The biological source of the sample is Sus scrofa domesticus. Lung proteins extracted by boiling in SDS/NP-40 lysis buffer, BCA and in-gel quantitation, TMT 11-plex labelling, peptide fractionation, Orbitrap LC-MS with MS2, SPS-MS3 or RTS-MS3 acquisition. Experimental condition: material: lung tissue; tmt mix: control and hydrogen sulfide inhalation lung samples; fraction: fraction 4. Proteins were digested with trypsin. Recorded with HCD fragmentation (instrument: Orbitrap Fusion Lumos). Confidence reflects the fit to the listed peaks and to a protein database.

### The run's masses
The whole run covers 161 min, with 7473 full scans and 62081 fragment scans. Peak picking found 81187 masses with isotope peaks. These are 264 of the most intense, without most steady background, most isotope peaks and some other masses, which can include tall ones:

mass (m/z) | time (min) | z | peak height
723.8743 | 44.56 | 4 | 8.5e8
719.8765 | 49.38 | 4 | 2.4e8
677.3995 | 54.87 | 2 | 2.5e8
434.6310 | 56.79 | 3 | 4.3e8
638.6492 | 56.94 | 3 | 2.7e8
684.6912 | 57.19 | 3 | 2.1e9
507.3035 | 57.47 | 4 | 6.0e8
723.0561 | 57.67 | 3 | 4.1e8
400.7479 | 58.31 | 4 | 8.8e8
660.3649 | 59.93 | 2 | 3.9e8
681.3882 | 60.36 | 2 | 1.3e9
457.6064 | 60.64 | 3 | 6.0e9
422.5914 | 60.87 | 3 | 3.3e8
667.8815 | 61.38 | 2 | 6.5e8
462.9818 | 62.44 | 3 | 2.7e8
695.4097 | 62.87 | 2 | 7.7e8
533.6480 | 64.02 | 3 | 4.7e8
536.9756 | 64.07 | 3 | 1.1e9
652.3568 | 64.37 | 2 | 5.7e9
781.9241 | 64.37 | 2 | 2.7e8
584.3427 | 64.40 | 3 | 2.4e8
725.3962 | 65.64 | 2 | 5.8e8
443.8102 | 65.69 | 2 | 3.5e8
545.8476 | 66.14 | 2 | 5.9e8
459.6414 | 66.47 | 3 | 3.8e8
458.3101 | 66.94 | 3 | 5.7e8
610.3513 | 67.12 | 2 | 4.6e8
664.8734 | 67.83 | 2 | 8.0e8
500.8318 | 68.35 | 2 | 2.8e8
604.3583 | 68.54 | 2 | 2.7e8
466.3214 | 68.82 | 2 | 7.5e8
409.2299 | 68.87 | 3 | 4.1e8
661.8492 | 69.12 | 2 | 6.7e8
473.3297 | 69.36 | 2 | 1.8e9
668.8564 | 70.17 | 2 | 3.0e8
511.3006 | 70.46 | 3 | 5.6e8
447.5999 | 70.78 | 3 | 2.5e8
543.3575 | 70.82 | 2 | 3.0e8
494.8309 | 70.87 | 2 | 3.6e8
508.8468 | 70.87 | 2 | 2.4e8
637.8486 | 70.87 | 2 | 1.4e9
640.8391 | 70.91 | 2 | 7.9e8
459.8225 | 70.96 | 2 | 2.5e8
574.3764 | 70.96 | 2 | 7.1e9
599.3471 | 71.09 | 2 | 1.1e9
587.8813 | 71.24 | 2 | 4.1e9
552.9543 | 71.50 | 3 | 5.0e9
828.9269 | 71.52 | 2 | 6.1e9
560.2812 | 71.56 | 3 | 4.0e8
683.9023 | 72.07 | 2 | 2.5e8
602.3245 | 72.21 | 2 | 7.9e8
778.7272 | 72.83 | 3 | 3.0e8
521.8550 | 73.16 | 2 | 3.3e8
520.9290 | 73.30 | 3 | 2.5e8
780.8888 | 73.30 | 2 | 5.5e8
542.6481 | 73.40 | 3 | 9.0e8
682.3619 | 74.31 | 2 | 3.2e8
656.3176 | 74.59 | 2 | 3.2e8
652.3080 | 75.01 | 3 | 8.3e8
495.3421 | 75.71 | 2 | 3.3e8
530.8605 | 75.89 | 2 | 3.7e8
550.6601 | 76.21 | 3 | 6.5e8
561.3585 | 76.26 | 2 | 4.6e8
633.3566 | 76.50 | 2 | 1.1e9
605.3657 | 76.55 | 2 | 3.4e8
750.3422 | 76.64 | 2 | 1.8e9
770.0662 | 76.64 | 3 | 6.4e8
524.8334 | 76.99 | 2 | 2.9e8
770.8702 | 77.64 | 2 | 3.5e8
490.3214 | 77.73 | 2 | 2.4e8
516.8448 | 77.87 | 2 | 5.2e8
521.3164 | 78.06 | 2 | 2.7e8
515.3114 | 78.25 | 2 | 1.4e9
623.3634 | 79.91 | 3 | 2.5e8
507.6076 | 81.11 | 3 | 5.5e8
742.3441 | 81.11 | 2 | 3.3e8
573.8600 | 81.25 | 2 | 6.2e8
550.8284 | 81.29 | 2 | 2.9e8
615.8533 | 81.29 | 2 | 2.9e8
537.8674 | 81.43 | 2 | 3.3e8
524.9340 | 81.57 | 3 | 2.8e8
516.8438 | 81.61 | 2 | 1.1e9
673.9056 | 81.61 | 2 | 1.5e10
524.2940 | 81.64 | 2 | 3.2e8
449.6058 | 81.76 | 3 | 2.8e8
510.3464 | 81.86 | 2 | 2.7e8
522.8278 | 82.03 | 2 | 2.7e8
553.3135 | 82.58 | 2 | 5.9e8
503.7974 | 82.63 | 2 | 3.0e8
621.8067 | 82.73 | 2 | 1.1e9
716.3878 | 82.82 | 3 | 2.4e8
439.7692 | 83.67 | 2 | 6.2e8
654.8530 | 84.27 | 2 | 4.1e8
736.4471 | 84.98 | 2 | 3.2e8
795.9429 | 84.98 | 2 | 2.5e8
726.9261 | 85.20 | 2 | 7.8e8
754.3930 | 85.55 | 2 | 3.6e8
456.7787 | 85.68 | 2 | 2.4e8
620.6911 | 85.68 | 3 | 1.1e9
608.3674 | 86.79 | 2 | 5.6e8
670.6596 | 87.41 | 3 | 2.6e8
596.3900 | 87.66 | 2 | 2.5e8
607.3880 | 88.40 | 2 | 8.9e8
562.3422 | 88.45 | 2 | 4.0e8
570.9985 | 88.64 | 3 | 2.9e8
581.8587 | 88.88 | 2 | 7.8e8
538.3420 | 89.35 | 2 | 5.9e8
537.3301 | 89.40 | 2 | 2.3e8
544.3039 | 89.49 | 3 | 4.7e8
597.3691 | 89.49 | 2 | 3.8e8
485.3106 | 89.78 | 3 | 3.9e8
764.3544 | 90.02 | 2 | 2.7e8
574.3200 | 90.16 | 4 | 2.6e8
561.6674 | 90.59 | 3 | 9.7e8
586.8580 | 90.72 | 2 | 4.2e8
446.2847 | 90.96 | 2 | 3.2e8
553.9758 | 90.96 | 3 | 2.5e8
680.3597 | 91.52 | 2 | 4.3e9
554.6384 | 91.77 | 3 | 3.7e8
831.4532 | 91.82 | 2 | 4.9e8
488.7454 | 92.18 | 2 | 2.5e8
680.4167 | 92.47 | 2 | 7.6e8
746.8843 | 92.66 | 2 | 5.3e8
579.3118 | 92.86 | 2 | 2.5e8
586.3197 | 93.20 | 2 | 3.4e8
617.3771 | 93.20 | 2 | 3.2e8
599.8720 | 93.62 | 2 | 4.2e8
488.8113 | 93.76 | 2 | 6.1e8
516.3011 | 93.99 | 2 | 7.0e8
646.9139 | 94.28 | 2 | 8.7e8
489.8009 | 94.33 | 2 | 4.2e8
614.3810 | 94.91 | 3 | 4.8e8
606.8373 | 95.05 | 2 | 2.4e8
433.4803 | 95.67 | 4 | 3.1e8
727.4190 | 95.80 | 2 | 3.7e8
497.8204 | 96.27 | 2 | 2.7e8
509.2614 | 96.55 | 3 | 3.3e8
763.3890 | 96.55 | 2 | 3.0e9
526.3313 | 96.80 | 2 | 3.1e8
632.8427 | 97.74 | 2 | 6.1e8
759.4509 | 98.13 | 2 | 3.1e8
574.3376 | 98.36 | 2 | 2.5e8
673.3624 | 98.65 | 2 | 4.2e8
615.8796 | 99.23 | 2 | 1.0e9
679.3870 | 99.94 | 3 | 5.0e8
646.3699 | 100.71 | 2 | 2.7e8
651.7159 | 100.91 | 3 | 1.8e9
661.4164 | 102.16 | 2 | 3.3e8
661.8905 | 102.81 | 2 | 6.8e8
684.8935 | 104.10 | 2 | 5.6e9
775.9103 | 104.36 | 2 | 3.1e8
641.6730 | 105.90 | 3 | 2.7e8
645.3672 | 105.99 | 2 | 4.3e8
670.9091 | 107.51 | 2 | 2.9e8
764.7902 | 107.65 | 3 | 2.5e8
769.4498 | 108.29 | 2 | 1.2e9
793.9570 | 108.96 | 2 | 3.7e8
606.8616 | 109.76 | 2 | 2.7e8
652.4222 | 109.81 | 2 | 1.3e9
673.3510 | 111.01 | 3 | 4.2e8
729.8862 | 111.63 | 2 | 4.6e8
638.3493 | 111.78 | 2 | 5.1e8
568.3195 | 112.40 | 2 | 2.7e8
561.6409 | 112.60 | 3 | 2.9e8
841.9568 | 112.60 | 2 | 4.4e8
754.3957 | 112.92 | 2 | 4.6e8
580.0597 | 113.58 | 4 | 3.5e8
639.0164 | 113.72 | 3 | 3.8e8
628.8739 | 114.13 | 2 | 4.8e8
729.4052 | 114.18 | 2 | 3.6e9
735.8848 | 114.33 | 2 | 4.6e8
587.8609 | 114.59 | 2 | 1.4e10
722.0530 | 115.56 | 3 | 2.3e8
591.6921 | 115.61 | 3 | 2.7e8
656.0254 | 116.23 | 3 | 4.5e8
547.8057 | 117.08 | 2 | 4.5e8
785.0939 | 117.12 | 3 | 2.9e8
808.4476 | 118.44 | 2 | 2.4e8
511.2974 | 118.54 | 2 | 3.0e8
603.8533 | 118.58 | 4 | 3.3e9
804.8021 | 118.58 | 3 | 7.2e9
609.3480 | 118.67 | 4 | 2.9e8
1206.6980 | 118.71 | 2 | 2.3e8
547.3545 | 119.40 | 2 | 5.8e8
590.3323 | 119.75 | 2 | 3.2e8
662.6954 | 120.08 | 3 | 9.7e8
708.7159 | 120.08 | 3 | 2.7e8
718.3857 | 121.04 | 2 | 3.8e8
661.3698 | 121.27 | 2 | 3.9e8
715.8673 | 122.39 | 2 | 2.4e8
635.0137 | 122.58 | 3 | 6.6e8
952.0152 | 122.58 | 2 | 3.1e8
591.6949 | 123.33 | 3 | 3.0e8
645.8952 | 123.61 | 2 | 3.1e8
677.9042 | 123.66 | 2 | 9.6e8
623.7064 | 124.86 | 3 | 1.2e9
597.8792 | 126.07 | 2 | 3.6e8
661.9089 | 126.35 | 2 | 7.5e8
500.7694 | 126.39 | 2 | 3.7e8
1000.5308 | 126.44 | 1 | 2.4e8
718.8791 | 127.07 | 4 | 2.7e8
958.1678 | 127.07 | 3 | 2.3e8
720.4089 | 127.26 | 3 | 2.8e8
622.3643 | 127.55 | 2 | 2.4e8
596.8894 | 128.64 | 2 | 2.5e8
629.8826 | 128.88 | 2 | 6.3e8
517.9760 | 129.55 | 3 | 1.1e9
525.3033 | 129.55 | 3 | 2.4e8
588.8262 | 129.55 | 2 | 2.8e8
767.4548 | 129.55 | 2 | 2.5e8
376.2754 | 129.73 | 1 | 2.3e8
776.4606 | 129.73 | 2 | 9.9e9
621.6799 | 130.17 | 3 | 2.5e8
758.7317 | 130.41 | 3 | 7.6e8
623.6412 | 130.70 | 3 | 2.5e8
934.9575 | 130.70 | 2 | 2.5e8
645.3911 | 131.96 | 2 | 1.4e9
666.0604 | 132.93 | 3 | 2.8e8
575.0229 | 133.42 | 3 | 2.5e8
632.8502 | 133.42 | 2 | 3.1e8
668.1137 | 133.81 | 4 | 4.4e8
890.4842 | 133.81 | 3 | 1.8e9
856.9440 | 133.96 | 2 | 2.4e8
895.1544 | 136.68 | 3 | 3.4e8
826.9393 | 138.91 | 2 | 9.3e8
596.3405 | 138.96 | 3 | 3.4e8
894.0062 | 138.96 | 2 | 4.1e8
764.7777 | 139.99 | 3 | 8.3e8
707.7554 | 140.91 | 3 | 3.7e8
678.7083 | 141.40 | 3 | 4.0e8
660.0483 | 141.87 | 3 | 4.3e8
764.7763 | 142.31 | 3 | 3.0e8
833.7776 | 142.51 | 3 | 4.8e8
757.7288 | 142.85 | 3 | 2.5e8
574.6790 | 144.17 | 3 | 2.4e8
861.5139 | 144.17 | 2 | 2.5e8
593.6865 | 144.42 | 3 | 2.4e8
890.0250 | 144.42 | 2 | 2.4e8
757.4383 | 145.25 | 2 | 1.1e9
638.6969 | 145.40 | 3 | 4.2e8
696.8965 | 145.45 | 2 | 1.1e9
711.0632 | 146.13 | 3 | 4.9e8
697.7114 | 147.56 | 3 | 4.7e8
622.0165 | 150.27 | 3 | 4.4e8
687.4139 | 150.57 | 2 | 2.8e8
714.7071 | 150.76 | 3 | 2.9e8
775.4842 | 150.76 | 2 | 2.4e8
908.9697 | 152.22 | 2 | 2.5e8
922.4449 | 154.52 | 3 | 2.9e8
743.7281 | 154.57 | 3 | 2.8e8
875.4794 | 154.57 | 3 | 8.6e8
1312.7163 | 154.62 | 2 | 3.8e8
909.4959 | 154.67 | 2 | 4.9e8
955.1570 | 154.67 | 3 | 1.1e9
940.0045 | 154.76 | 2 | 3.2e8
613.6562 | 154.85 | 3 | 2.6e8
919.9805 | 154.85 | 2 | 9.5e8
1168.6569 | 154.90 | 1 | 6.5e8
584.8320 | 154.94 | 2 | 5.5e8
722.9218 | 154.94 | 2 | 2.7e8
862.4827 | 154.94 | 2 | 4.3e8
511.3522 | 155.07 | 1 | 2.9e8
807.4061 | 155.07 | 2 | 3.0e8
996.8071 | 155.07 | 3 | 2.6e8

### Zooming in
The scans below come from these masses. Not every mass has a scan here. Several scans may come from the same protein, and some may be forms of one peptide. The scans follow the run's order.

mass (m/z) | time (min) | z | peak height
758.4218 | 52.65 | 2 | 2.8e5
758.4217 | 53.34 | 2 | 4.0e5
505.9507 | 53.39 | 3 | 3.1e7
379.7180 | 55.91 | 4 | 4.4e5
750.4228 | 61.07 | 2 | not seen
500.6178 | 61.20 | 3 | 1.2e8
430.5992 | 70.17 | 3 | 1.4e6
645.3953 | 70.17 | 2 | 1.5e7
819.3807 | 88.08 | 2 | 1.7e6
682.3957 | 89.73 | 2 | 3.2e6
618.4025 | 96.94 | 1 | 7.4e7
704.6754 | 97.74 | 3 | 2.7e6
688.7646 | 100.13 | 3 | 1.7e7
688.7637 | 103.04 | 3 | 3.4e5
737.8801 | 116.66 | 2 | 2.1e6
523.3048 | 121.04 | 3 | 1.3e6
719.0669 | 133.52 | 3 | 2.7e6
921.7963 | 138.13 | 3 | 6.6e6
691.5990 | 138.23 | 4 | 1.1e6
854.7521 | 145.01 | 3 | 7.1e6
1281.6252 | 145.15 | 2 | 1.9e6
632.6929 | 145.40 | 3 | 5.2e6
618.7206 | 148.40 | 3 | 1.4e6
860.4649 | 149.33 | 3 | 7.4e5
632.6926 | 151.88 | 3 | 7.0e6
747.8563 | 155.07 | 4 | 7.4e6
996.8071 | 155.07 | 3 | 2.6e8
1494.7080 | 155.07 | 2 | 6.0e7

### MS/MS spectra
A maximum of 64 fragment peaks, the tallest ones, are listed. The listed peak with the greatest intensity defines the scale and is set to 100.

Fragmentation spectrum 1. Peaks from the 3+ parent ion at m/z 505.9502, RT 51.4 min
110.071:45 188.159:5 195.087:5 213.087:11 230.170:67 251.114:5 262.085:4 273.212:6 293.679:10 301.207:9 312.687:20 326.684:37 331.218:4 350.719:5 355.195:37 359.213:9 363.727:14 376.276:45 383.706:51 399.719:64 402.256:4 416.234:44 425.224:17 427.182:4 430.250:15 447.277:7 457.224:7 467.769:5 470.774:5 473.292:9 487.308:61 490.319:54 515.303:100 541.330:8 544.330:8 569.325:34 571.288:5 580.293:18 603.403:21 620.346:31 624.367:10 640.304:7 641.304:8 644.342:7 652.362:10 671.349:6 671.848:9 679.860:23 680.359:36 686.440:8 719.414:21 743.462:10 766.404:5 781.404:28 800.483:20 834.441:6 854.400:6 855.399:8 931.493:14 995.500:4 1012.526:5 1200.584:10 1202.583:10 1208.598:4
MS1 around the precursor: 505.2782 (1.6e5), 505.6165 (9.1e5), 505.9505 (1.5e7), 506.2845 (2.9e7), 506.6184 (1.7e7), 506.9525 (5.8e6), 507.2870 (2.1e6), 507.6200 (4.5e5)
Peak labels:
376.276  y1 +K(tmt)
490.319  y2 +N
603.403  y3 +I
359.213  b1 +(tmt)-E
416.234  b2 +G
515.303  b3 +V
652.362  b4 +H
326.684  b4²⁺
355.195  b5²⁺ +G
766.404  b6 +G
383.706  b6²⁺
457.224  b7²⁺ +M(ox)
473.292  y2-NH3
686.440  y4-CH4SO
743.462  y5-CH4SO
800.483  y6-CH4SO
331.218  a1
487.308  a3
624.367  a4
195.087  internal HG
262.085  internal GGM(ox)
110.071  Imm-H
230.170  tag ion
What it could be:
1. (tmt)-EGVHGGM(ox)INK(tmt): confident, 99%

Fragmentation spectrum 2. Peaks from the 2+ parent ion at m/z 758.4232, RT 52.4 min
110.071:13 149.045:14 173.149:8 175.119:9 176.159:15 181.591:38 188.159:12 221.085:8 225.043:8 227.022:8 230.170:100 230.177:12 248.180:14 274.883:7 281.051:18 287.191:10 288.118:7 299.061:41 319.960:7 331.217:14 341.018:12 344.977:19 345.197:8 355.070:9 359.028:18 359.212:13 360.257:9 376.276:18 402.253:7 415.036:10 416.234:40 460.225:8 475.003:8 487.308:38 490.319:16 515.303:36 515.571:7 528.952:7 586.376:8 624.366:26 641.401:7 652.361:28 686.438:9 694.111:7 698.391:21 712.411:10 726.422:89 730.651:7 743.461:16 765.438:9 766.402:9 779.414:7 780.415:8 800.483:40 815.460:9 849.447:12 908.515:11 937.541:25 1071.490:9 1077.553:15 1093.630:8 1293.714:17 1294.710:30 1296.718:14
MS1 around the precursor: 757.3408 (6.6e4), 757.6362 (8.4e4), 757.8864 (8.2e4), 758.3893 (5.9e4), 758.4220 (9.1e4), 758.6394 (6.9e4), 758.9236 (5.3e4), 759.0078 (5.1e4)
Same neutral mass as scan 1, at another charge. The peaks in common include that scan's b1, b2, b3, b4, b6, y1 and y2.
Peak labels:
376.276  y1 +K(tmt)
490.319  y2 +N
359.212  b1 +(tmt)-E
416.234  b2 +G
515.303  b3 +V
652.361  b4 +H
766.402  b6 +GG
586.376  y3-NH3
686.438  y4-CH4SO
743.461  y5-CH4SO
800.483  y6-CH4SO
937.541  y7-CH4SO
1093.630  y9-CH4SO
849.447  b7-CH4SO
331.217  a1
487.308  a3
624.366  a4
726.422  parent-CH4SO²⁺
110.071  Imm-H
230.170  tag ion
What it could be:
1. (tmt)-EGVHGGM(ox)INK(tmt): confident, 99%

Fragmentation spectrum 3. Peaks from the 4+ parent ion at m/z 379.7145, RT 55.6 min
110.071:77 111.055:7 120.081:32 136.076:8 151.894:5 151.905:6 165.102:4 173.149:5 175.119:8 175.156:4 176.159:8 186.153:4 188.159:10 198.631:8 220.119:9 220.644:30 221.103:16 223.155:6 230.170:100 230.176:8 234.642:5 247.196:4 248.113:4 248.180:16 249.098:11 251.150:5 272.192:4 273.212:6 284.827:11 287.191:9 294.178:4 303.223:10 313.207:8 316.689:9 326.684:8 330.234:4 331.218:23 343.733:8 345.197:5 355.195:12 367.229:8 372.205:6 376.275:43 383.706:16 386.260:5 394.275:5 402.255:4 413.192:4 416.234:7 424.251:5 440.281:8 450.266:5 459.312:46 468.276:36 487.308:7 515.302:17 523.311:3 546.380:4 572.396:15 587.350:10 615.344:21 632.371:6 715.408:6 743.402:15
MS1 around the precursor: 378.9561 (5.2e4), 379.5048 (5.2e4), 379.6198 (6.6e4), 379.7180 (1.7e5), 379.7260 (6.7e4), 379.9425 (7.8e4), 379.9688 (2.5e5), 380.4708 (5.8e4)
Same neutral mass as scan 1, at another charge, but 4 min later. Recurring here: that scan's b2, b3, b4²⁺, b5²⁺, b6²⁺ and y1.
Peak labels:
376.275  y1 +K(tmt)
416.234  b2 +(tmt)-EG
515.302  b3 +V
326.684  b4²⁺ +H
355.195  b5²⁺ +G
383.706  b6²⁺ +G
331.218  a1
487.308  a3
110.071  Imm-H
230.170  tag ion
What it could be:
1. (tmt)-EGVHGGM(ox)INK(tmt): probable, 85%

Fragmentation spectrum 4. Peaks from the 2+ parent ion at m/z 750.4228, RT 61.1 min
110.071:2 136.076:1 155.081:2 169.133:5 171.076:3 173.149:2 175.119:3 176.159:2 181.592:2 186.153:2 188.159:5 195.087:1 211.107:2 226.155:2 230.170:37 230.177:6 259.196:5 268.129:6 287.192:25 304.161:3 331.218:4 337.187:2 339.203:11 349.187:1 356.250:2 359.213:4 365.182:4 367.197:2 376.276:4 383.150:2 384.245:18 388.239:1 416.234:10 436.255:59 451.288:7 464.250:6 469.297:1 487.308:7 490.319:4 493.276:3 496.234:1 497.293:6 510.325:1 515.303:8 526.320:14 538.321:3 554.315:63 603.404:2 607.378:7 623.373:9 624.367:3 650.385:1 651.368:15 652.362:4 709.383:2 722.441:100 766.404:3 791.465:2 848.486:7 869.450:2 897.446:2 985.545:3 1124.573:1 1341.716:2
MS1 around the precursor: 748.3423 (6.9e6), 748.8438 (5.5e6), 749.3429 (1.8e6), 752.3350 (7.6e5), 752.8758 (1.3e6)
Against scan 1, the neutral mass is about 16.00 Da lighter. The peaks in common include scan 1's b1, b2, b3, b4, b6, y1, y2 and y3.
Peak labels:
376.276  y1 +K(tmt)
490.319  y2 +N
603.404  y3 +I
791.465  y5 +GM
848.486  y6 +G
985.545  y7 +H
493.276  y7²⁺
359.213  b1 +(tmt)-E
416.234  b2 +G
515.303  b3 +V
652.362  b4 +H
709.383  b5 +G
766.404  b6 +G
897.446  b7 +M
1124.573  b9 +IN
497.293  b3-H2O
331.218  a1
388.239  a2
487.308  a3
624.367  a4
869.450  a7
110.071  Imm-H
230.170  tag ion
What it could be:
1. (tmt)-EGVHGGMINK(tmt): probable, 90%

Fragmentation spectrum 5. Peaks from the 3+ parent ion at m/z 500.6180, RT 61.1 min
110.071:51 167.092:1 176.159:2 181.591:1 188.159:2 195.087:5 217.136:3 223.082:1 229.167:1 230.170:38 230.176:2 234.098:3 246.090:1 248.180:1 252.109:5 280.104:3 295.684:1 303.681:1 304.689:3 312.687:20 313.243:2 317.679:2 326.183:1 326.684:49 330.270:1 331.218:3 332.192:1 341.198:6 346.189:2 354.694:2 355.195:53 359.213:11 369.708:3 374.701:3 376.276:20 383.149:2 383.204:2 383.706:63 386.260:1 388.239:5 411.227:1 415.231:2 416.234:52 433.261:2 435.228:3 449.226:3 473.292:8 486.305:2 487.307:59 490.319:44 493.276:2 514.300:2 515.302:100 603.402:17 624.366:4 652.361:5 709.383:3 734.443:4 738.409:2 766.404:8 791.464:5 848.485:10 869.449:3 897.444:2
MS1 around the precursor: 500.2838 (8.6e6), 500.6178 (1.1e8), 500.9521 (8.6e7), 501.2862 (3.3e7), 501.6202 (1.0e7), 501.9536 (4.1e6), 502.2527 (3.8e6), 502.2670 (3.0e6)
Same neutral mass as scan 4, at another charge and at about the same time. Shared peaks include scan 4's b6, b7, y1, y2, y3, y5, y6 and y7²⁺.
Peak labels:
376.276  y1 +K(tmt)
490.319  y2 +N
603.402  y3 +I
734.443  y4 +M
791.464  y5 +G
848.485  y6 +G
493.276  y7²⁺ +H
359.213  b1 +(tmt)-E
416.234  b2 +G
515.302  b3 +V
652.361  b4 +H
326.684  b4²⁺
709.383  b5 +G
355.195  b5²⁺
766.404  b6 +G
383.706  b6²⁺
897.444  b7 +M
449.226  b7²⁺
473.292  y2-NH3
317.679  b4-H2O²⁺
346.189  b5-H2O²⁺
374.701  b6-H2O²⁺
331.218  a1
388.239  a2
487.307  a3
624.366  a4
738.409  a6
869.449  a7
167.092  internal HG-CO
195.087  internal HG
246.090  internal GGM
252.109  internal HGG
383.149  internal HGGM
110.071  Imm-H
230.170  tag ion
What it could be:
1. (tmt)-EGVHGGMINK(tmt): confident, 99%

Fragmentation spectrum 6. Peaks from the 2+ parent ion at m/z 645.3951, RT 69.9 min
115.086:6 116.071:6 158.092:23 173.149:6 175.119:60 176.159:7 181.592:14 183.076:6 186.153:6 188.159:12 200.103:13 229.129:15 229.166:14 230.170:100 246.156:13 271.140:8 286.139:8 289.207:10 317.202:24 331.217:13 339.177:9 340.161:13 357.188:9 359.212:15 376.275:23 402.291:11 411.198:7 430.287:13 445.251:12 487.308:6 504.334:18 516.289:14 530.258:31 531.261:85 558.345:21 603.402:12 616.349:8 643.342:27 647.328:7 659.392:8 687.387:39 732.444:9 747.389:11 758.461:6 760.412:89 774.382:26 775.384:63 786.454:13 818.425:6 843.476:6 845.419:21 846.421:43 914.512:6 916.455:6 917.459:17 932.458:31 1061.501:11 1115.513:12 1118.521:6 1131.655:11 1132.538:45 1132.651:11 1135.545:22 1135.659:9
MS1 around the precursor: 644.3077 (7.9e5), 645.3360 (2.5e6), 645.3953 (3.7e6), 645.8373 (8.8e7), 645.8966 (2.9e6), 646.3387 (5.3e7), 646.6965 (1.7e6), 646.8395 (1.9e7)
Peak labels:
376.275  y1 +K(tmt)
504.334  y2 +Q
603.402  y3 +V
732.444  y4 +E
317.202  b1 +(tmt)-S
430.287  b2 +I
558.345  b3 +Q
687.387  b4 +E
786.454  b5 +V
914.512  b6 +Q
487.308  y2-NH3
843.476  y5-NH3
289.207  a1
402.291  a2
659.392  a4
758.461  a5
230.170  tag ion
What it could be:
1. (tmt)-SIQEVQK(tmt): confident, 99%
Another precursor seems to contribute: (tmt)-EGDLMAAQAR (2+), giving y1 175.119, y2 246.156, y4 445.251, y5 516.289, b3 531.261, y6 647.328, y7 760.412, b5 775.384, b6 846.421, b7 917.459, y9 932.458

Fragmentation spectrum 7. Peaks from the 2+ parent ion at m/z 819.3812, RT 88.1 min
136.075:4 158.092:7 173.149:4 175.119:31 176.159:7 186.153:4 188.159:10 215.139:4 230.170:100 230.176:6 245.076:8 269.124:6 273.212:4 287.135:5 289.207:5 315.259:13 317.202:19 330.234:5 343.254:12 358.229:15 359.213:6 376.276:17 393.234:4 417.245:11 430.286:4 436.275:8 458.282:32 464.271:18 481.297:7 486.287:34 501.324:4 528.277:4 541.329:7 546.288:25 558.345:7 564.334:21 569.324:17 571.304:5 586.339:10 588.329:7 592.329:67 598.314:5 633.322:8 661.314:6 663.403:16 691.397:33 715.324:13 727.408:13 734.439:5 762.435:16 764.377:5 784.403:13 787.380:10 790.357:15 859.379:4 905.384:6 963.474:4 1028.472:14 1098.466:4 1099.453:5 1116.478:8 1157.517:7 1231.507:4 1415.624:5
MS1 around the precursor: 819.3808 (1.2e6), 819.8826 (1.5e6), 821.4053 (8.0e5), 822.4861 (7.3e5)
Peak labels:
175.119  y1 +R
417.245  y3 +LE
546.288  y4 +E
661.314  y5 +D
790.357  y6 +E
905.384  y7 +D
343.254  b1 +(tmt)-L
458.282  b2 +D
586.339  b3 +Q
158.092  y1-NH3
287.135  y2-NH3
528.277  y4-H2O
1116.478  y9-CH4SO
1231.507  y10-CH4SO
784.403  b5-CH4SO
1028.472  b7-CH4SO
1157.517  b8-CH4SO
315.259  a1
430.286  a2
558.345  a3
787.380  parent-CH4SO²⁺
230.170  tag ion
What it could be:
1. (tmt)-LDQM(ox)DEDELER: confident, 99%

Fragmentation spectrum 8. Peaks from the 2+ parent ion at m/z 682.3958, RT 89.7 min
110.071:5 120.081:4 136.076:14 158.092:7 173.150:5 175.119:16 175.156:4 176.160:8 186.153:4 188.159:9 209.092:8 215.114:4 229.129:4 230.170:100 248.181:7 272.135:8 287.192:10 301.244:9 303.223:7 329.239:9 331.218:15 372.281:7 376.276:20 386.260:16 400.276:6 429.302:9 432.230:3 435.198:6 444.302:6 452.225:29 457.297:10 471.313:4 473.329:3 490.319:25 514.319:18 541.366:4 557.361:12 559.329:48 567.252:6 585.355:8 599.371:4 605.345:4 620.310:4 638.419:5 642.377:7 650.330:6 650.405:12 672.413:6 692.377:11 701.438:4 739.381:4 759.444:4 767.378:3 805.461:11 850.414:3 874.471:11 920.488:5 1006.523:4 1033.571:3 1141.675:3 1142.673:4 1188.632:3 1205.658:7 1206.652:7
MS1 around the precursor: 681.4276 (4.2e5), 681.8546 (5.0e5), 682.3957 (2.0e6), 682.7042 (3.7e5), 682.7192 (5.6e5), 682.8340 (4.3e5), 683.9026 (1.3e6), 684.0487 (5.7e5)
Peak labels:
376.276  y1 +K(tmt)
490.319  y2 +N
605.345  y3 +D
692.377  y4 +S
805.461  y5 +I
920.488  y6 +D
1033.571  y7 +L
331.218  b1 +(tmt)-T
444.302  b2 +L
559.329  b3 +D
672.413  b4 +I
759.444  b5 +S
874.471  b6 +D
303.223  a1
230.170  tag ion
What it could be:
1. (tmt)-TLDISDNK(tmt): confident, 99%

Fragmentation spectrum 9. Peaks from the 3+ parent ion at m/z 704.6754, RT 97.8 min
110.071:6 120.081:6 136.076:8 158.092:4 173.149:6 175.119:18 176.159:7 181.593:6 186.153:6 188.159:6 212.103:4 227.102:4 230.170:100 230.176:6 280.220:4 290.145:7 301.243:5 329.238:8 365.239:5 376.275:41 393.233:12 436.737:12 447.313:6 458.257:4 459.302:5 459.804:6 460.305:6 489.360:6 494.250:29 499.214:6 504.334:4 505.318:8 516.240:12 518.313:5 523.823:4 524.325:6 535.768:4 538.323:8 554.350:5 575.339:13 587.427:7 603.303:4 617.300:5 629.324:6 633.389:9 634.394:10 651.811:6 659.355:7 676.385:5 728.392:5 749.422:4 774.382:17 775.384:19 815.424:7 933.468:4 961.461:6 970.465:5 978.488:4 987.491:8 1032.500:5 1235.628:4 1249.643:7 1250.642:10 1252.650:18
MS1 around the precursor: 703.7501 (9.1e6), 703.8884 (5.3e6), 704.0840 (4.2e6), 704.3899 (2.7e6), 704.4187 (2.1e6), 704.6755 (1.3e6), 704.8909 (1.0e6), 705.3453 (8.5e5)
Peak labels:
175.119  y1 +R
290.145  y2 +D
516.240  y4 +PE
629.324  y5 +L
728.392  y6 +V
815.424  y7 +S
978.488  y8 +Y
436.737  b5²⁺
987.491  b6 +D
494.250  b6²⁺
158.092  y1-NH3
499.214  y4-NH3
961.461  y8-NH3
970.465  b6-NH3
136.076  Imm-Y
230.170  tag ion
What it could be:
1. (tmt)-RLEEDDM(ox)YSVLPEDR: confident, 99%

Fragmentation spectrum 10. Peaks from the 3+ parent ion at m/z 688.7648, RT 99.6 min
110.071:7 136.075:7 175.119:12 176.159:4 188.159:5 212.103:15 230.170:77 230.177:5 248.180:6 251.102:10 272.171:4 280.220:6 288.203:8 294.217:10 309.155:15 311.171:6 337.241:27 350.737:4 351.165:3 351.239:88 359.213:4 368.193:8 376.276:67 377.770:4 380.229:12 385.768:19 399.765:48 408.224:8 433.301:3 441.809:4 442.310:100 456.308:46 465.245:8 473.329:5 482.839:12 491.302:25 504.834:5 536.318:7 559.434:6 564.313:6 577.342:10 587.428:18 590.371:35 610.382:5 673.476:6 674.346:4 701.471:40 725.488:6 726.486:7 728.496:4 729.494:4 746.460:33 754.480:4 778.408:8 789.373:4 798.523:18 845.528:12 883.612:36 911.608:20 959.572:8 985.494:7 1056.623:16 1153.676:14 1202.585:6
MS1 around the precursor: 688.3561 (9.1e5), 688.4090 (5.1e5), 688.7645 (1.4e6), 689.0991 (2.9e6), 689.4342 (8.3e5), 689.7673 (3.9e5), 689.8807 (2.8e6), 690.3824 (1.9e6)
Peak labels:
376.276  y1 +K(tmt)
491.302  y2 +D
590.371  y3 +V
746.460  y5 +GV
845.528  y6 +V
959.572  y7 +N
1056.623  y8 +P
1153.676  y9 +P
577.342  y9²⁺
587.428  b1 +(tmt)-K(tmt)
294.217  b1²⁺
701.471  b2 +N
351.239  b2²⁺
798.523  b3 +P
399.765  b3²⁺
911.608  b4 +L
456.308  b4²⁺
504.834  b5²⁺ +P
610.382  b7²⁺ +PN
559.434  a1
673.476  a2
883.612  a4
212.103  internal NP
309.155  internal PPN
311.171  internal PNV
368.193  internal PNVG
408.224  internal PPNV
465.245  internal PPNVG
564.313  internal PPNVGV
230.170  tag ion
What it could be:
1. (tmt)-K(tmt)NPLPPNVGVVDK(tmt): confident, 99%

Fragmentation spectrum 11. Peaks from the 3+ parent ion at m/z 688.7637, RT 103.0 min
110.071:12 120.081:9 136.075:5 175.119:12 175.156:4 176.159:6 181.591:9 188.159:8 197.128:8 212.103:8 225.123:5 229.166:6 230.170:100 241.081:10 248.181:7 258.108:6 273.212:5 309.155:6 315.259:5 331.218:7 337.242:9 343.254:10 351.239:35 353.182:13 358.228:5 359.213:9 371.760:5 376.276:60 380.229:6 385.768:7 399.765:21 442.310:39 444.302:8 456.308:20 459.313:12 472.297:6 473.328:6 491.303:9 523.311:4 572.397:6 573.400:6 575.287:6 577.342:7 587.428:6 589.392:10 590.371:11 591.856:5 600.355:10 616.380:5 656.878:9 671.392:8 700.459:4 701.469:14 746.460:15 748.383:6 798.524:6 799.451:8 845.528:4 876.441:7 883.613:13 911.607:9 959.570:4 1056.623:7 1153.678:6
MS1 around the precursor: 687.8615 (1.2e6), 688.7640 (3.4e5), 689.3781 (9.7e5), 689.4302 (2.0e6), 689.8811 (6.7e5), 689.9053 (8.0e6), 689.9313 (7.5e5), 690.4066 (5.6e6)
Same precursor as scan 10, but 3 min later. Shared peaks include scan 10's y2, y3, y5, y6, y7, y8, y9 and y9²⁺.
Peak labels:
376.276  y1 +K(tmt)
491.303  y2 +D
590.371  y3 +V
746.460  y5 +GV
845.528  y6 +V
959.570  y7 +N
1056.623  y8 +P
1153.678  y9 +P
577.342  y9²⁺
587.428  b1 +(tmt)-K(tmt)
701.469  b2 +N
351.239  b2²⁺
798.524  b3 +P
399.765  b3²⁺
911.607  b4 +L
456.308  b4²⁺
883.613  a4
309.155  internal PPN
230.170  tag ion
What it could be:
1. (tmt)-K(tmt)NPLPPNVGVVDK(tmt): confident, 99%

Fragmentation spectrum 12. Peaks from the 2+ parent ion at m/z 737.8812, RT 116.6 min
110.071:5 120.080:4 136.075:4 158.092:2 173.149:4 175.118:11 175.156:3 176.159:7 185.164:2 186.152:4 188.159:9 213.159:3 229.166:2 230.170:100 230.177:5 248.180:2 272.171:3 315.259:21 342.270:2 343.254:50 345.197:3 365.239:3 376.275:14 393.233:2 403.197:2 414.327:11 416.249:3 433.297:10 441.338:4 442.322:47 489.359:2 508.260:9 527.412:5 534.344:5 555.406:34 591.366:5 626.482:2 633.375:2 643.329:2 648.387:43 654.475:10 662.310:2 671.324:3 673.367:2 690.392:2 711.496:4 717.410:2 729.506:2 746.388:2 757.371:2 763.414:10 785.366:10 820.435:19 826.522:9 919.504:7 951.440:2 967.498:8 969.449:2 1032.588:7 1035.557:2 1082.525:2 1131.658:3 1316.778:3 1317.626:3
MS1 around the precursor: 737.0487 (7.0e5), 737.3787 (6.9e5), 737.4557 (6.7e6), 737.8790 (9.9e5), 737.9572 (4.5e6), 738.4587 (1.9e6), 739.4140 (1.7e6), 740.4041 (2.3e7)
Peak labels:
175.118  y1 +R
690.392  y6
967.498  y8 +YN
1082.525  y9 +D
393.233  b1 +(tmt)-Y
508.260  b2 +D
671.324  b3 +Y
785.366  b4 +N
969.449  b6 +PS
158.092  y1-NH3
673.367  y6-NH3
951.440  b6-H2O
365.239  a1
643.329  a3
757.371  a4
120.080  Imm-F
136.075  Imm-Y
230.170  tag ion
What it could be:
1. (tmt)-YDYNPSFAIR: probable, 90%

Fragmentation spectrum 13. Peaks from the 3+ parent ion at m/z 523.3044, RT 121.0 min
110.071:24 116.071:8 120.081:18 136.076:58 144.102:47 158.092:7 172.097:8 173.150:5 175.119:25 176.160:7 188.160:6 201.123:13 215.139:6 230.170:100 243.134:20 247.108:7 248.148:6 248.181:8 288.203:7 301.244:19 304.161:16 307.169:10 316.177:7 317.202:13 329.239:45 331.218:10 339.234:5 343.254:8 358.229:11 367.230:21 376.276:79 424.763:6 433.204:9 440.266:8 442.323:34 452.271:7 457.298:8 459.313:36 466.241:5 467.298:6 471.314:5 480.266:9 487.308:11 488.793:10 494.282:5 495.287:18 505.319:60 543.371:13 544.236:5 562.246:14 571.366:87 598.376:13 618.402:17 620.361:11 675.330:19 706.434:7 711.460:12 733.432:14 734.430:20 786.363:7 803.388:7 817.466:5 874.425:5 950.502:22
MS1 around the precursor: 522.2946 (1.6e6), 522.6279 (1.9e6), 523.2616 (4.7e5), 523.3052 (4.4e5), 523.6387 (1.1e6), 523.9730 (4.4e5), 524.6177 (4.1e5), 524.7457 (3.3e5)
Peak labels:
376.276  y1 +K(tmt)
505.319  y2 +E
618.402  y3 +L
733.432  y4 +D
329.239  b1 +(tmt)-V
442.323  b2 +I
571.366  b3 +E
734.430  b4 +Y
950.502  b6 +TD
487.308  y2-H2O
817.466  b5-H2O
301.244  a1
543.371  a3
706.434  a4
215.139  internal IE-CO
243.134  internal IE
136.076  Imm-Y
230.170  tag ion
What it could be:
1. (tmt)-VIEYTDLEK(tmt): confident, 99%

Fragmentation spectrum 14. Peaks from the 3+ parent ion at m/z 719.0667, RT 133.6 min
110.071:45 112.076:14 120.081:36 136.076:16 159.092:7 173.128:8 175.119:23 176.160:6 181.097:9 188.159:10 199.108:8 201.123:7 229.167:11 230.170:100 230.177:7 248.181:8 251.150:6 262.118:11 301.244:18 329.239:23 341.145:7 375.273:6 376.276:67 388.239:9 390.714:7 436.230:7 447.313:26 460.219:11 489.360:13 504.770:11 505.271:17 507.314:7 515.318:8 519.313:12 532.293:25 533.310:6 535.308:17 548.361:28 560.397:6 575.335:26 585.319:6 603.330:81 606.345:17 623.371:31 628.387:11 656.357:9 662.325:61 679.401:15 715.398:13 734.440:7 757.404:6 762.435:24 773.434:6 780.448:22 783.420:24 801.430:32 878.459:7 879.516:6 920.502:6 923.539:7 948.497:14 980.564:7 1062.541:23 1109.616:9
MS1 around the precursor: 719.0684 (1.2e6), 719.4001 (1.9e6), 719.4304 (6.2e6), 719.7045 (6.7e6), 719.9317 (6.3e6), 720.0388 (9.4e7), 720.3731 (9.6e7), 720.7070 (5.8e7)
Peak labels:
376.276  y1 +K(tmt)
447.313  y2 +A
548.361  y3 +T
679.401  y4 +M
780.448  y5 +T
879.516  y6 +V
980.564  y7 +T
532.293  b4
603.330  b5 +A
801.430  b7 +PT
948.497  b8 +F
1062.541  b9 +N
762.435  y5-H2O
585.319  b5-H2O
783.420  b7-H2O
575.335  a5
773.434  a7
920.502  a8
460.219  internal PTFN
120.081  Imm-F
230.170  tag ion
What it could be:
1. (tmt)-STGGAPTFNITVTMTAK(tmt): confident, 99%
Another precursor seems to contribute: (tmt)-VWAEYALK(tmt) (2+), giving y2 489.360, b2 515.318, y3 560.397, b4 715.398, b5 878.459, y6 923.539, y7 1109.616

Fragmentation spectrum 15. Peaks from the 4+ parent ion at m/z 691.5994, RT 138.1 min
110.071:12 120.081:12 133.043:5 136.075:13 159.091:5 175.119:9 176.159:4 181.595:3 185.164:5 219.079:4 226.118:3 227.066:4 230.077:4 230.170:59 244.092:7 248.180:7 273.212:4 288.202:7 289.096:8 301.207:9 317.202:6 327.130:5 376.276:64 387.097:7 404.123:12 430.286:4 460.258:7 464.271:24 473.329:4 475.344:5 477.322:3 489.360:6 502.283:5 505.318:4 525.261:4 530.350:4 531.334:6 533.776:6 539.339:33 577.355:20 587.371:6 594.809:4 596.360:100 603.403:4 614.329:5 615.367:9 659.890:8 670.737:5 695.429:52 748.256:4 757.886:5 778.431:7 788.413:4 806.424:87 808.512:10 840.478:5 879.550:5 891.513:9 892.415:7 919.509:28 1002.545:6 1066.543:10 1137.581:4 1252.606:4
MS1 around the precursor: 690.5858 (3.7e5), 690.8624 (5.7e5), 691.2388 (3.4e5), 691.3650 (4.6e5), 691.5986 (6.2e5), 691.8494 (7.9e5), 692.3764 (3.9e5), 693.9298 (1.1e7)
Peak labels:
376.276  y1 +K(tmt)
539.339  y2 +Y
596.360  y3 +G
695.429  y4 +V
808.512  y5 +I
879.550  y6 +A
301.207  b1 +(tmt)-A
464.271  b2 +Y
577.355  b3 +I
806.424  b5 +DN
919.509  b6 +L
1066.543  b7 +M(ox)
1137.581  b8 +A
1252.606  b9 +D
788.413  b5-H2O
1002.545  b7-CH4SO
273.212  a1
778.431  a5
891.513  a6
219.079  internal M(ox)A
230.077  internal DN
244.092  internal QD
289.096  internal C(cam)Q
404.123  internal C(cam)QD
133.043  Imm-C(cam)
136.075  Imm-Y
230.170  tag ion
What it could be:
1. (tmt)-AYIDNLM(ox)ADGTC(cam)QDAAIVGYK(tmt): confident, 99%

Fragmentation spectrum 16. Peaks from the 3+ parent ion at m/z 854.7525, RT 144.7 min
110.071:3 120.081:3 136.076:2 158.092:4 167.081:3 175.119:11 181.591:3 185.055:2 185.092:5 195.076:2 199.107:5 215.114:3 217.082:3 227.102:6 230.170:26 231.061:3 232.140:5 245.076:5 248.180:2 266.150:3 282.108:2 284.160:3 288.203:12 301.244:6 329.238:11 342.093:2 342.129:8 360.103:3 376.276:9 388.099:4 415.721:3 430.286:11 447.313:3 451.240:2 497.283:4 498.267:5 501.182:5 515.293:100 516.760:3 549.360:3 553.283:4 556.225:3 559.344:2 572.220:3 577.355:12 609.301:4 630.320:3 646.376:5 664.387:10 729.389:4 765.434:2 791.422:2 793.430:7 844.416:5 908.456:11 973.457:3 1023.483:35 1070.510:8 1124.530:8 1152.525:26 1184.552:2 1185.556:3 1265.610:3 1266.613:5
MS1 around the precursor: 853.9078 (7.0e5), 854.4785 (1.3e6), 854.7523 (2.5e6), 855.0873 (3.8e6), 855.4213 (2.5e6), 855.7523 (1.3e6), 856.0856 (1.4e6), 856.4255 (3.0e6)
Peak labels:
175.119  y1 +R
232.140  y2 +G
515.293  y5 +PSV
630.320  y6 +D
729.389  y7 +V
844.416  y8 +D
973.457  y9 +E
1070.510  y10 +P
1184.552  y11 +N
329.238  b1 +(tmt)-V
430.286  b2 +T
577.355  b3 +F
664.387  b4 +S
793.430  b5 +E
908.456  b6 +D
1023.483  b7 +D
1152.525  b8 +E
1265.610  b9 +I
158.092  y1-NH3
215.114  y2-NH3
497.283  y5-H2O
498.267  y5-NH3
559.344  b3-H2O
646.376  b4-H2O
301.244  a1
549.360  a3
765.434  a5
1124.530  a8
167.081  internal PS-H2O
185.092  internal PS
199.107  internal PE-CO
217.082  internal SE
227.102  internal PE
231.061  internal DD
245.076  internal ED
266.150  internal PSV-H2O
284.160  internal PSV
342.093  internal EDD-H2O
342.129  internal PED
360.103  internal EDD
556.225  internal PEDVD
120.081  Imm-F
230.170  tag ion
1185.556  y11+i
1266.613  b9+i
What it could be:
1. (tmt)-VTFSEDDEIINPEDVDPSVGR: confident, 99%

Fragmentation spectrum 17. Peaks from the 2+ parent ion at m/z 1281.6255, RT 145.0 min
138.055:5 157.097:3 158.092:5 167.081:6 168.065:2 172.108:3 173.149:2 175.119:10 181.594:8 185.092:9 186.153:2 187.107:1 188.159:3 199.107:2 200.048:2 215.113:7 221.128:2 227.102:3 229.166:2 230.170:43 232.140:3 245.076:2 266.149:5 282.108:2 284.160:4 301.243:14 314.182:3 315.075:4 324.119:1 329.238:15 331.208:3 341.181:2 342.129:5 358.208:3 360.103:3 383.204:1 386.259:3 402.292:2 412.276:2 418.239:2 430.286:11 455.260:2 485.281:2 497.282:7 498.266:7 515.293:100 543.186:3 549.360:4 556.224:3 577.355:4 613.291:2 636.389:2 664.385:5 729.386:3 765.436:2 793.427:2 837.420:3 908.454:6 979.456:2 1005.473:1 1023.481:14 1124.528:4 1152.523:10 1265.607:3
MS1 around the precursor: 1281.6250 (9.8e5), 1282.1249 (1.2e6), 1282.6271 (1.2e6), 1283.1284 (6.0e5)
Same neutral mass as scan 16, in a different charge state and at about the same time. Shared peaks include that scan's b6, b7, b8, b9, y1, y2, y5 and y7.
Peak labels:
175.119  y1 +R
232.140  y2 +G
331.208  y3 +V
418.239  y4 +S
515.293  y5 +P
729.386  y7 +VD
329.238  b1 +(tmt)-V
430.286  b2 +T
577.355  b3 +F
664.385  b4 +S
793.427  b5 +E
908.454  b6 +D
1023.481  b7 +D
1152.523  b8 +E
1265.607  b9 +I
158.092  y1-NH3
215.113  y2-NH3
314.182  y3-NH3
497.282  y5-H2O
498.266  y5-NH3
613.291  y6-NH3
412.276  b2-H2O
1005.473  b7-H2O
301.243  a1
402.292  a2
549.360  a3
636.389  a4
765.436  a5
1124.528  a8
157.097  internal VG
167.081  internal PS-H2O
185.092  internal PS
187.107  internal SV
199.107  internal PE-CO
227.102  internal PE
245.076  internal ED
266.149  internal PSV-H2O
284.160  internal PSV
324.119  internal PED-H2O
341.181  internal PSVG
342.129  internal PED
360.103  internal EDD
556.224  internal PEDVD
230.170  tag ion
What it could be:
1. (tmt)-VTFSEDDEIINPEDVDPSVGR: confident, 99%

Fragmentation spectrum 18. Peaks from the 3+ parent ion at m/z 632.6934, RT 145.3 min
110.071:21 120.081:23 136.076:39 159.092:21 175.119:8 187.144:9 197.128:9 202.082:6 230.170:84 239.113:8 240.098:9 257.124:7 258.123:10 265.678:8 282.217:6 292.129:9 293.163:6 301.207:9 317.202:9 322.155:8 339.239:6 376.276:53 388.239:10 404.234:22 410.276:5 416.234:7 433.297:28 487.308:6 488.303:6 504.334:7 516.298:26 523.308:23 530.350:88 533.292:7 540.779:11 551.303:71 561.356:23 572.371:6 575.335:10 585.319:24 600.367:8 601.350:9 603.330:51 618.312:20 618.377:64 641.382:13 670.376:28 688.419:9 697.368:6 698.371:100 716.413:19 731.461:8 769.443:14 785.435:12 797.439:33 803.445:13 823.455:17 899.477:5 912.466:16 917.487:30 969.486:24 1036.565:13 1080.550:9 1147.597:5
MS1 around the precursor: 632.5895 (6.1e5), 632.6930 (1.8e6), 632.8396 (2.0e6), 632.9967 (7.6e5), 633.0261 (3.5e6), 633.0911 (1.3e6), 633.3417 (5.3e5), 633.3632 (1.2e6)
Peak labels:
376.276  y1 +K(tmt)
504.334  y2 +Q
561.356  y3 +G
618.377  y4 +G
731.461  y5 +L
317.202  b1 +(tmt)-S
404.234  b2 +S
551.303  b3 +F
698.371  b4 +F
797.439  b5 +V
487.308  y2-NH3
600.367  y4-H2O
601.350  y4-NH3
533.292  b3-H2O
1147.597  b9-H2O
523.308  a3
670.376  a4
769.443  a5
120.081  Imm-F
230.170  tag ion
What it could be:
1. (tmt)-SSFFVN(-nh3)GLTLGGQK(tmt): likely, 70%

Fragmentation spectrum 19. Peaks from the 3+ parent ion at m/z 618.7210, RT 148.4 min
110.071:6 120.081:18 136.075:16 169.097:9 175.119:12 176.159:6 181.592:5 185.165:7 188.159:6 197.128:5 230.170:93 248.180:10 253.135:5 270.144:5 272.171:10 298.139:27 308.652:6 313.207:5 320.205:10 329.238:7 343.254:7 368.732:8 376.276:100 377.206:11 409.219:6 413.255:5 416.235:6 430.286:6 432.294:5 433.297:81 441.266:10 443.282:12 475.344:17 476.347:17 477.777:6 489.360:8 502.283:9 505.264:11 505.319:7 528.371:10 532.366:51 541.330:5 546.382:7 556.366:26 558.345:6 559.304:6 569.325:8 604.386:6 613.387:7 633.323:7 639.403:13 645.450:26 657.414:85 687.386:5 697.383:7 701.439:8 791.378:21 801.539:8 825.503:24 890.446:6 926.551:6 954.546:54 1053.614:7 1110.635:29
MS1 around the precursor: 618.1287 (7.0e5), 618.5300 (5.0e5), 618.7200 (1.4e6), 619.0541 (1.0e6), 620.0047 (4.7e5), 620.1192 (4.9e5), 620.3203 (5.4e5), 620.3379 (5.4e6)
Peak labels:
376.276  y1 +K(tmt)
433.297  y2 +G
532.366  y3 +V
645.450  y4 +L
801.539  y6 +GV
329.238  b1 +(tmt)-V
443.282  b2 +N
556.366  b3 +I
657.414  b4 +T
825.503  b6 +PA
954.546  b7 +E
1053.614  b8 +V
1110.635  b9 +G
639.403  b4-H2O
528.371  a3
926.551  a7
169.097  internal PA
270.144  internal TPA
298.139  internal PAE
230.170  tag ion
What it could be:
1. (tmt)-VNITPAEVGVLVGK(tmt): confident, 99%

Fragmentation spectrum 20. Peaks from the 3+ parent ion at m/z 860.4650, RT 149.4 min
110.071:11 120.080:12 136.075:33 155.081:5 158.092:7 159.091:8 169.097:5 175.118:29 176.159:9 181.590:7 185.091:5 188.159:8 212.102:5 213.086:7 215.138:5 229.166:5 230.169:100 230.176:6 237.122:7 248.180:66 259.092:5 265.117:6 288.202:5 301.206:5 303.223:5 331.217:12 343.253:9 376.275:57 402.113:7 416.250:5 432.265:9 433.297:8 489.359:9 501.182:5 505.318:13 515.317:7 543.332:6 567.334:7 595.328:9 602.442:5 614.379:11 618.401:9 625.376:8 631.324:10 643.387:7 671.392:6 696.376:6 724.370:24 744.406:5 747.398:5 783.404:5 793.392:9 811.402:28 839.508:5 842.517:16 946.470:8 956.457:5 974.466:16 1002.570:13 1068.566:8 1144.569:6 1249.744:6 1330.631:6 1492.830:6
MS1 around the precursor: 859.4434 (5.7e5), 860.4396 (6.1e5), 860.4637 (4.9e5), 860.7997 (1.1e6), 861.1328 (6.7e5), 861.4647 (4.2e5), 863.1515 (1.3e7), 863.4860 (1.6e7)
Peak labels: -
What it could be: not identified

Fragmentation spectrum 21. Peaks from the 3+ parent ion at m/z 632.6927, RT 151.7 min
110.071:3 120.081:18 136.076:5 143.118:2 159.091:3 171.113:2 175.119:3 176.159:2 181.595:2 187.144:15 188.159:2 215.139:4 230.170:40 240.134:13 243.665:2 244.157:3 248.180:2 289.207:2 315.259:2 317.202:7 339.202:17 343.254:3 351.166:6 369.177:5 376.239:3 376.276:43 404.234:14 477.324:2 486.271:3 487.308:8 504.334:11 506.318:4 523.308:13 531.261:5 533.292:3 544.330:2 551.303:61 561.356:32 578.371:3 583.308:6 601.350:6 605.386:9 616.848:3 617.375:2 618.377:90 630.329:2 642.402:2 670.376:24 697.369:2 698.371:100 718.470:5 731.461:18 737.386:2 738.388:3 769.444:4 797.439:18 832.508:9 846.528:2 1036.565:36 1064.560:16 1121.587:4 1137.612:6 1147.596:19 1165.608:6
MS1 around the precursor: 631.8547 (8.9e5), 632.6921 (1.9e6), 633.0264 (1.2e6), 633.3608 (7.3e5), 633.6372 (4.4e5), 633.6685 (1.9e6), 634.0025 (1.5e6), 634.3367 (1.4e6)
Peak labels:
376.276  y1 +K(tmt)
504.334  y2 +Q
561.356  y3 +G
618.377  y4 +G
731.461  y5 +L
832.508  y6 +T
317.202  b1 +(tmt)-S
404.234  b2 +S
551.303  b3 +F
698.371  b4 +F
797.439  b5 +V
1064.560  b8 +N(-nh3)GL
1165.608  b9 +T
487.308  y2-NH3
244.157  y2-NH3²⁺
544.330  y3-NH3
601.350  y4-NH3
533.292  b3-H2O
1147.596  b9-H2O
289.207  a1
376.239  a2
523.308  a3
670.376  a4
769.444  a5
1036.565  a8
1137.612  a9
143.118  internal GL-CO
171.113  internal GL
187.144  internal LT-CO
215.139  internal LT
369.177  internal N(-nh3)GLT
120.081  Imm-F
230.170  tag ion
What it could be:
1. (tmt)-SSFFVN(-nh3)GLTLGGQK(tmt): likely, 70%

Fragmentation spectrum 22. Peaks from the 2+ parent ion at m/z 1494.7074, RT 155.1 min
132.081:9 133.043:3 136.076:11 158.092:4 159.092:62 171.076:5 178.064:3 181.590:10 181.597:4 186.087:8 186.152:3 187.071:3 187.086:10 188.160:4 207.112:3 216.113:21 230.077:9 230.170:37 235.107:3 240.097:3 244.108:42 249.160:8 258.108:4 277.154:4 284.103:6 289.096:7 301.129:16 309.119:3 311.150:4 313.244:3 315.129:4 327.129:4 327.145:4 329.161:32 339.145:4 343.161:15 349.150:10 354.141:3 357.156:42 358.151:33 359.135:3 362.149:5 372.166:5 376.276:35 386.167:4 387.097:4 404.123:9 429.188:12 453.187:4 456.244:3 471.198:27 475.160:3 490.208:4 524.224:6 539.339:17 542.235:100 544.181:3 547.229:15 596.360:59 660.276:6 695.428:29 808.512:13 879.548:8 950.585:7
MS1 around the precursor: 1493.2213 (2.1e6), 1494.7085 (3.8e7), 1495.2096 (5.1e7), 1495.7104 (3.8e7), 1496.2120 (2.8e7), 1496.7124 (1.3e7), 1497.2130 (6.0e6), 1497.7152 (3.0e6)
Compared with scan 15, the neutral mass is about 225.03 Da heavier. Recurring here: that scan's y1, y2, y3, y4, y5 and y6.
Peak labels:
376.276  y1 +K(tmt)
539.339  y2 +Y
596.360  y3 +G
695.428  y4 +V
808.512  y5 +I
879.548  y6 +A
950.585  y7 +A
171.076  b2 +(ac)-AG
357.156  b3 +W
471.198  b4 +N
542.235  b5 +A
339.145  b3-H2O
453.187  b4-H2O
524.224  b5-H2O
329.161  a3
158.092  internal NA-CO
186.087  internal NA
187.071  internal AD
207.112  internal AY-CO
216.113  internal GW-CO
230.077  internal DN
235.107  internal AY
244.108  internal GW
249.160  internal YI-CO
258.108  internal DAA
277.154  internal YI
289.096  internal C(cam)Q
301.129  internal WN
315.129  internal QDA
343.161  internal IDN
349.150  internal NAY
358.151  internal GWN
372.166  internal WNA
386.167  internal QDAA
404.123  internal C(cam)QD
429.188  internal GWNA
456.244  internal IDNL
475.160  internal C(cam)QDA
133.043  Imm-C(cam)
136.076  Imm-Y
159.092  Imm-W
230.170  tag ion
What it could be:
1. (ac)-AGWNAYIDNLMADGTC(cam)QDAAIVGYK(tmt): probable, 90%

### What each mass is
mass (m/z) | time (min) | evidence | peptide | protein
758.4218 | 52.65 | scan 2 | (tmt)-EGVHGGM(ox)INK(tmt) | PFN1
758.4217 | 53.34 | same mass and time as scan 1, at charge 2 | (tmt)-EGVHGGM(ox)INK(tmt) | PFN1
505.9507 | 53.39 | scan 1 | (tmt)-EGVHGGM(ox)INK(tmt) | PFN1
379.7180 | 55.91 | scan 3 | (tmt)-EGVHGGM(ox)INK(tmt) | PFN1
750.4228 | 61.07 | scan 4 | (tmt)-EGVHGGMINK(tmt) | PFN1
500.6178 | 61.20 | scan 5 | (tmt)-EGVHGGMINK(tmt) | PFN1
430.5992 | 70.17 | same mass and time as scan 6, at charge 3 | (tmt)-SIQEVQK(tmt) | MTREX
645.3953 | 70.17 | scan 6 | (tmt)-SIQEVQK(tmt) | MTREX
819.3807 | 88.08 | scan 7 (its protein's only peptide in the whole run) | (tmt)-LDQM(ox)DEDELER | TXNDC9 (rests on one peptide)
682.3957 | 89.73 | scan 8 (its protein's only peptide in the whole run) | (tmt)-TLDISDNK(tmt) | LRSAM1 (rests on one peptide)
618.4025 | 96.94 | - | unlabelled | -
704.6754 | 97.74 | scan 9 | (tmt)-RLEEDDM(ox)YSVLPEDR | Cystic fibrosis transmembrane conductance regulator (A0A287AG73)
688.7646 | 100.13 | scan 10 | (tmt)-K(tmt)NPLPPNVGVVDK(tmt) | SERBP1
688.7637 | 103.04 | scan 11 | (tmt)-K(tmt)NPLPPNVGVVDK(tmt) | SERBP1
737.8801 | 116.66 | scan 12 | (tmt)-YDYNPSFAIR | NT5DC2
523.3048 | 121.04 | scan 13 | (tmt)-VIEYTDLEK(tmt) | Cystic fibrosis transmembrane conductance regulator (A0A287AG73)
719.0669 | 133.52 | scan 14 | (tmt)-STGGAPTFNITVTMTAK(tmt) | PFN1
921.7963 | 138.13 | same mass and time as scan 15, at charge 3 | (tmt)-AYIDNLM(ox)ADGTC(cam)QDAAIVGYK(tmt) | PFN1
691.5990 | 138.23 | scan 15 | (tmt)-AYIDNLM(ox)ADGTC(cam)QDAAIVGYK(tmt) | PFN1
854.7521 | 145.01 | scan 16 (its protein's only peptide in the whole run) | (tmt)-VTFSEDDEIINPEDVDPSVGR | PPP1R8 (rests on one peptide)
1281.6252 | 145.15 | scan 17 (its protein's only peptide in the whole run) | (tmt)-VTFSEDDEIINPEDVDPSVGR | PPP1R8 (rests on one peptide)
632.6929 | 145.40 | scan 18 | (tmt)-SSFFVN(-nh3)GLTLGGQK(tmt) (uncertain) | PFN1, if the peptide is right
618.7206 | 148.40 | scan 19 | (tmt)-VNITPAEVGVLVGK(tmt) | PFN1
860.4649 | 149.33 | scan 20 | unlabelled | -
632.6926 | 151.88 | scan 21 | (tmt)-SSFFVN(-nh3)GLTLGGQK(tmt) (uncertain) | PFN1, if the peptide is right
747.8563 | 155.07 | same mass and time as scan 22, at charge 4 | (ac)-AGWNAYIDNLMADGTC(cam)QDAAIVGYK(tmt) | PFN1
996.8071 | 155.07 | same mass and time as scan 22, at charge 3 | (ac)-AGWNAYIDNLMADGTC(cam)QDAAIVGYK(tmt) | PFN1
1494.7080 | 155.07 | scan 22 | (ac)-AGWNAYIDNLMADGTC(cam)QDAAIVGYK(tmt) | PFN1

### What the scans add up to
- Scans 1, 2, 3, 4, 5, 14, 15, 19 and 22: 5 peptides of Profilin (PFN1, F1RFY1). These scans cover residues 85-109, 124-137, 175-191 and 200-209 of its 223 residues. Scans 18 and 21 may belong here too.
- Scans 9 and 13: 2 peptides of Cystic fibrosis transmembrane conductance regulator (LOC100518860, A0A287AG73). These scans cover residues 38-52 and 1101-1109 of its 1384 residues.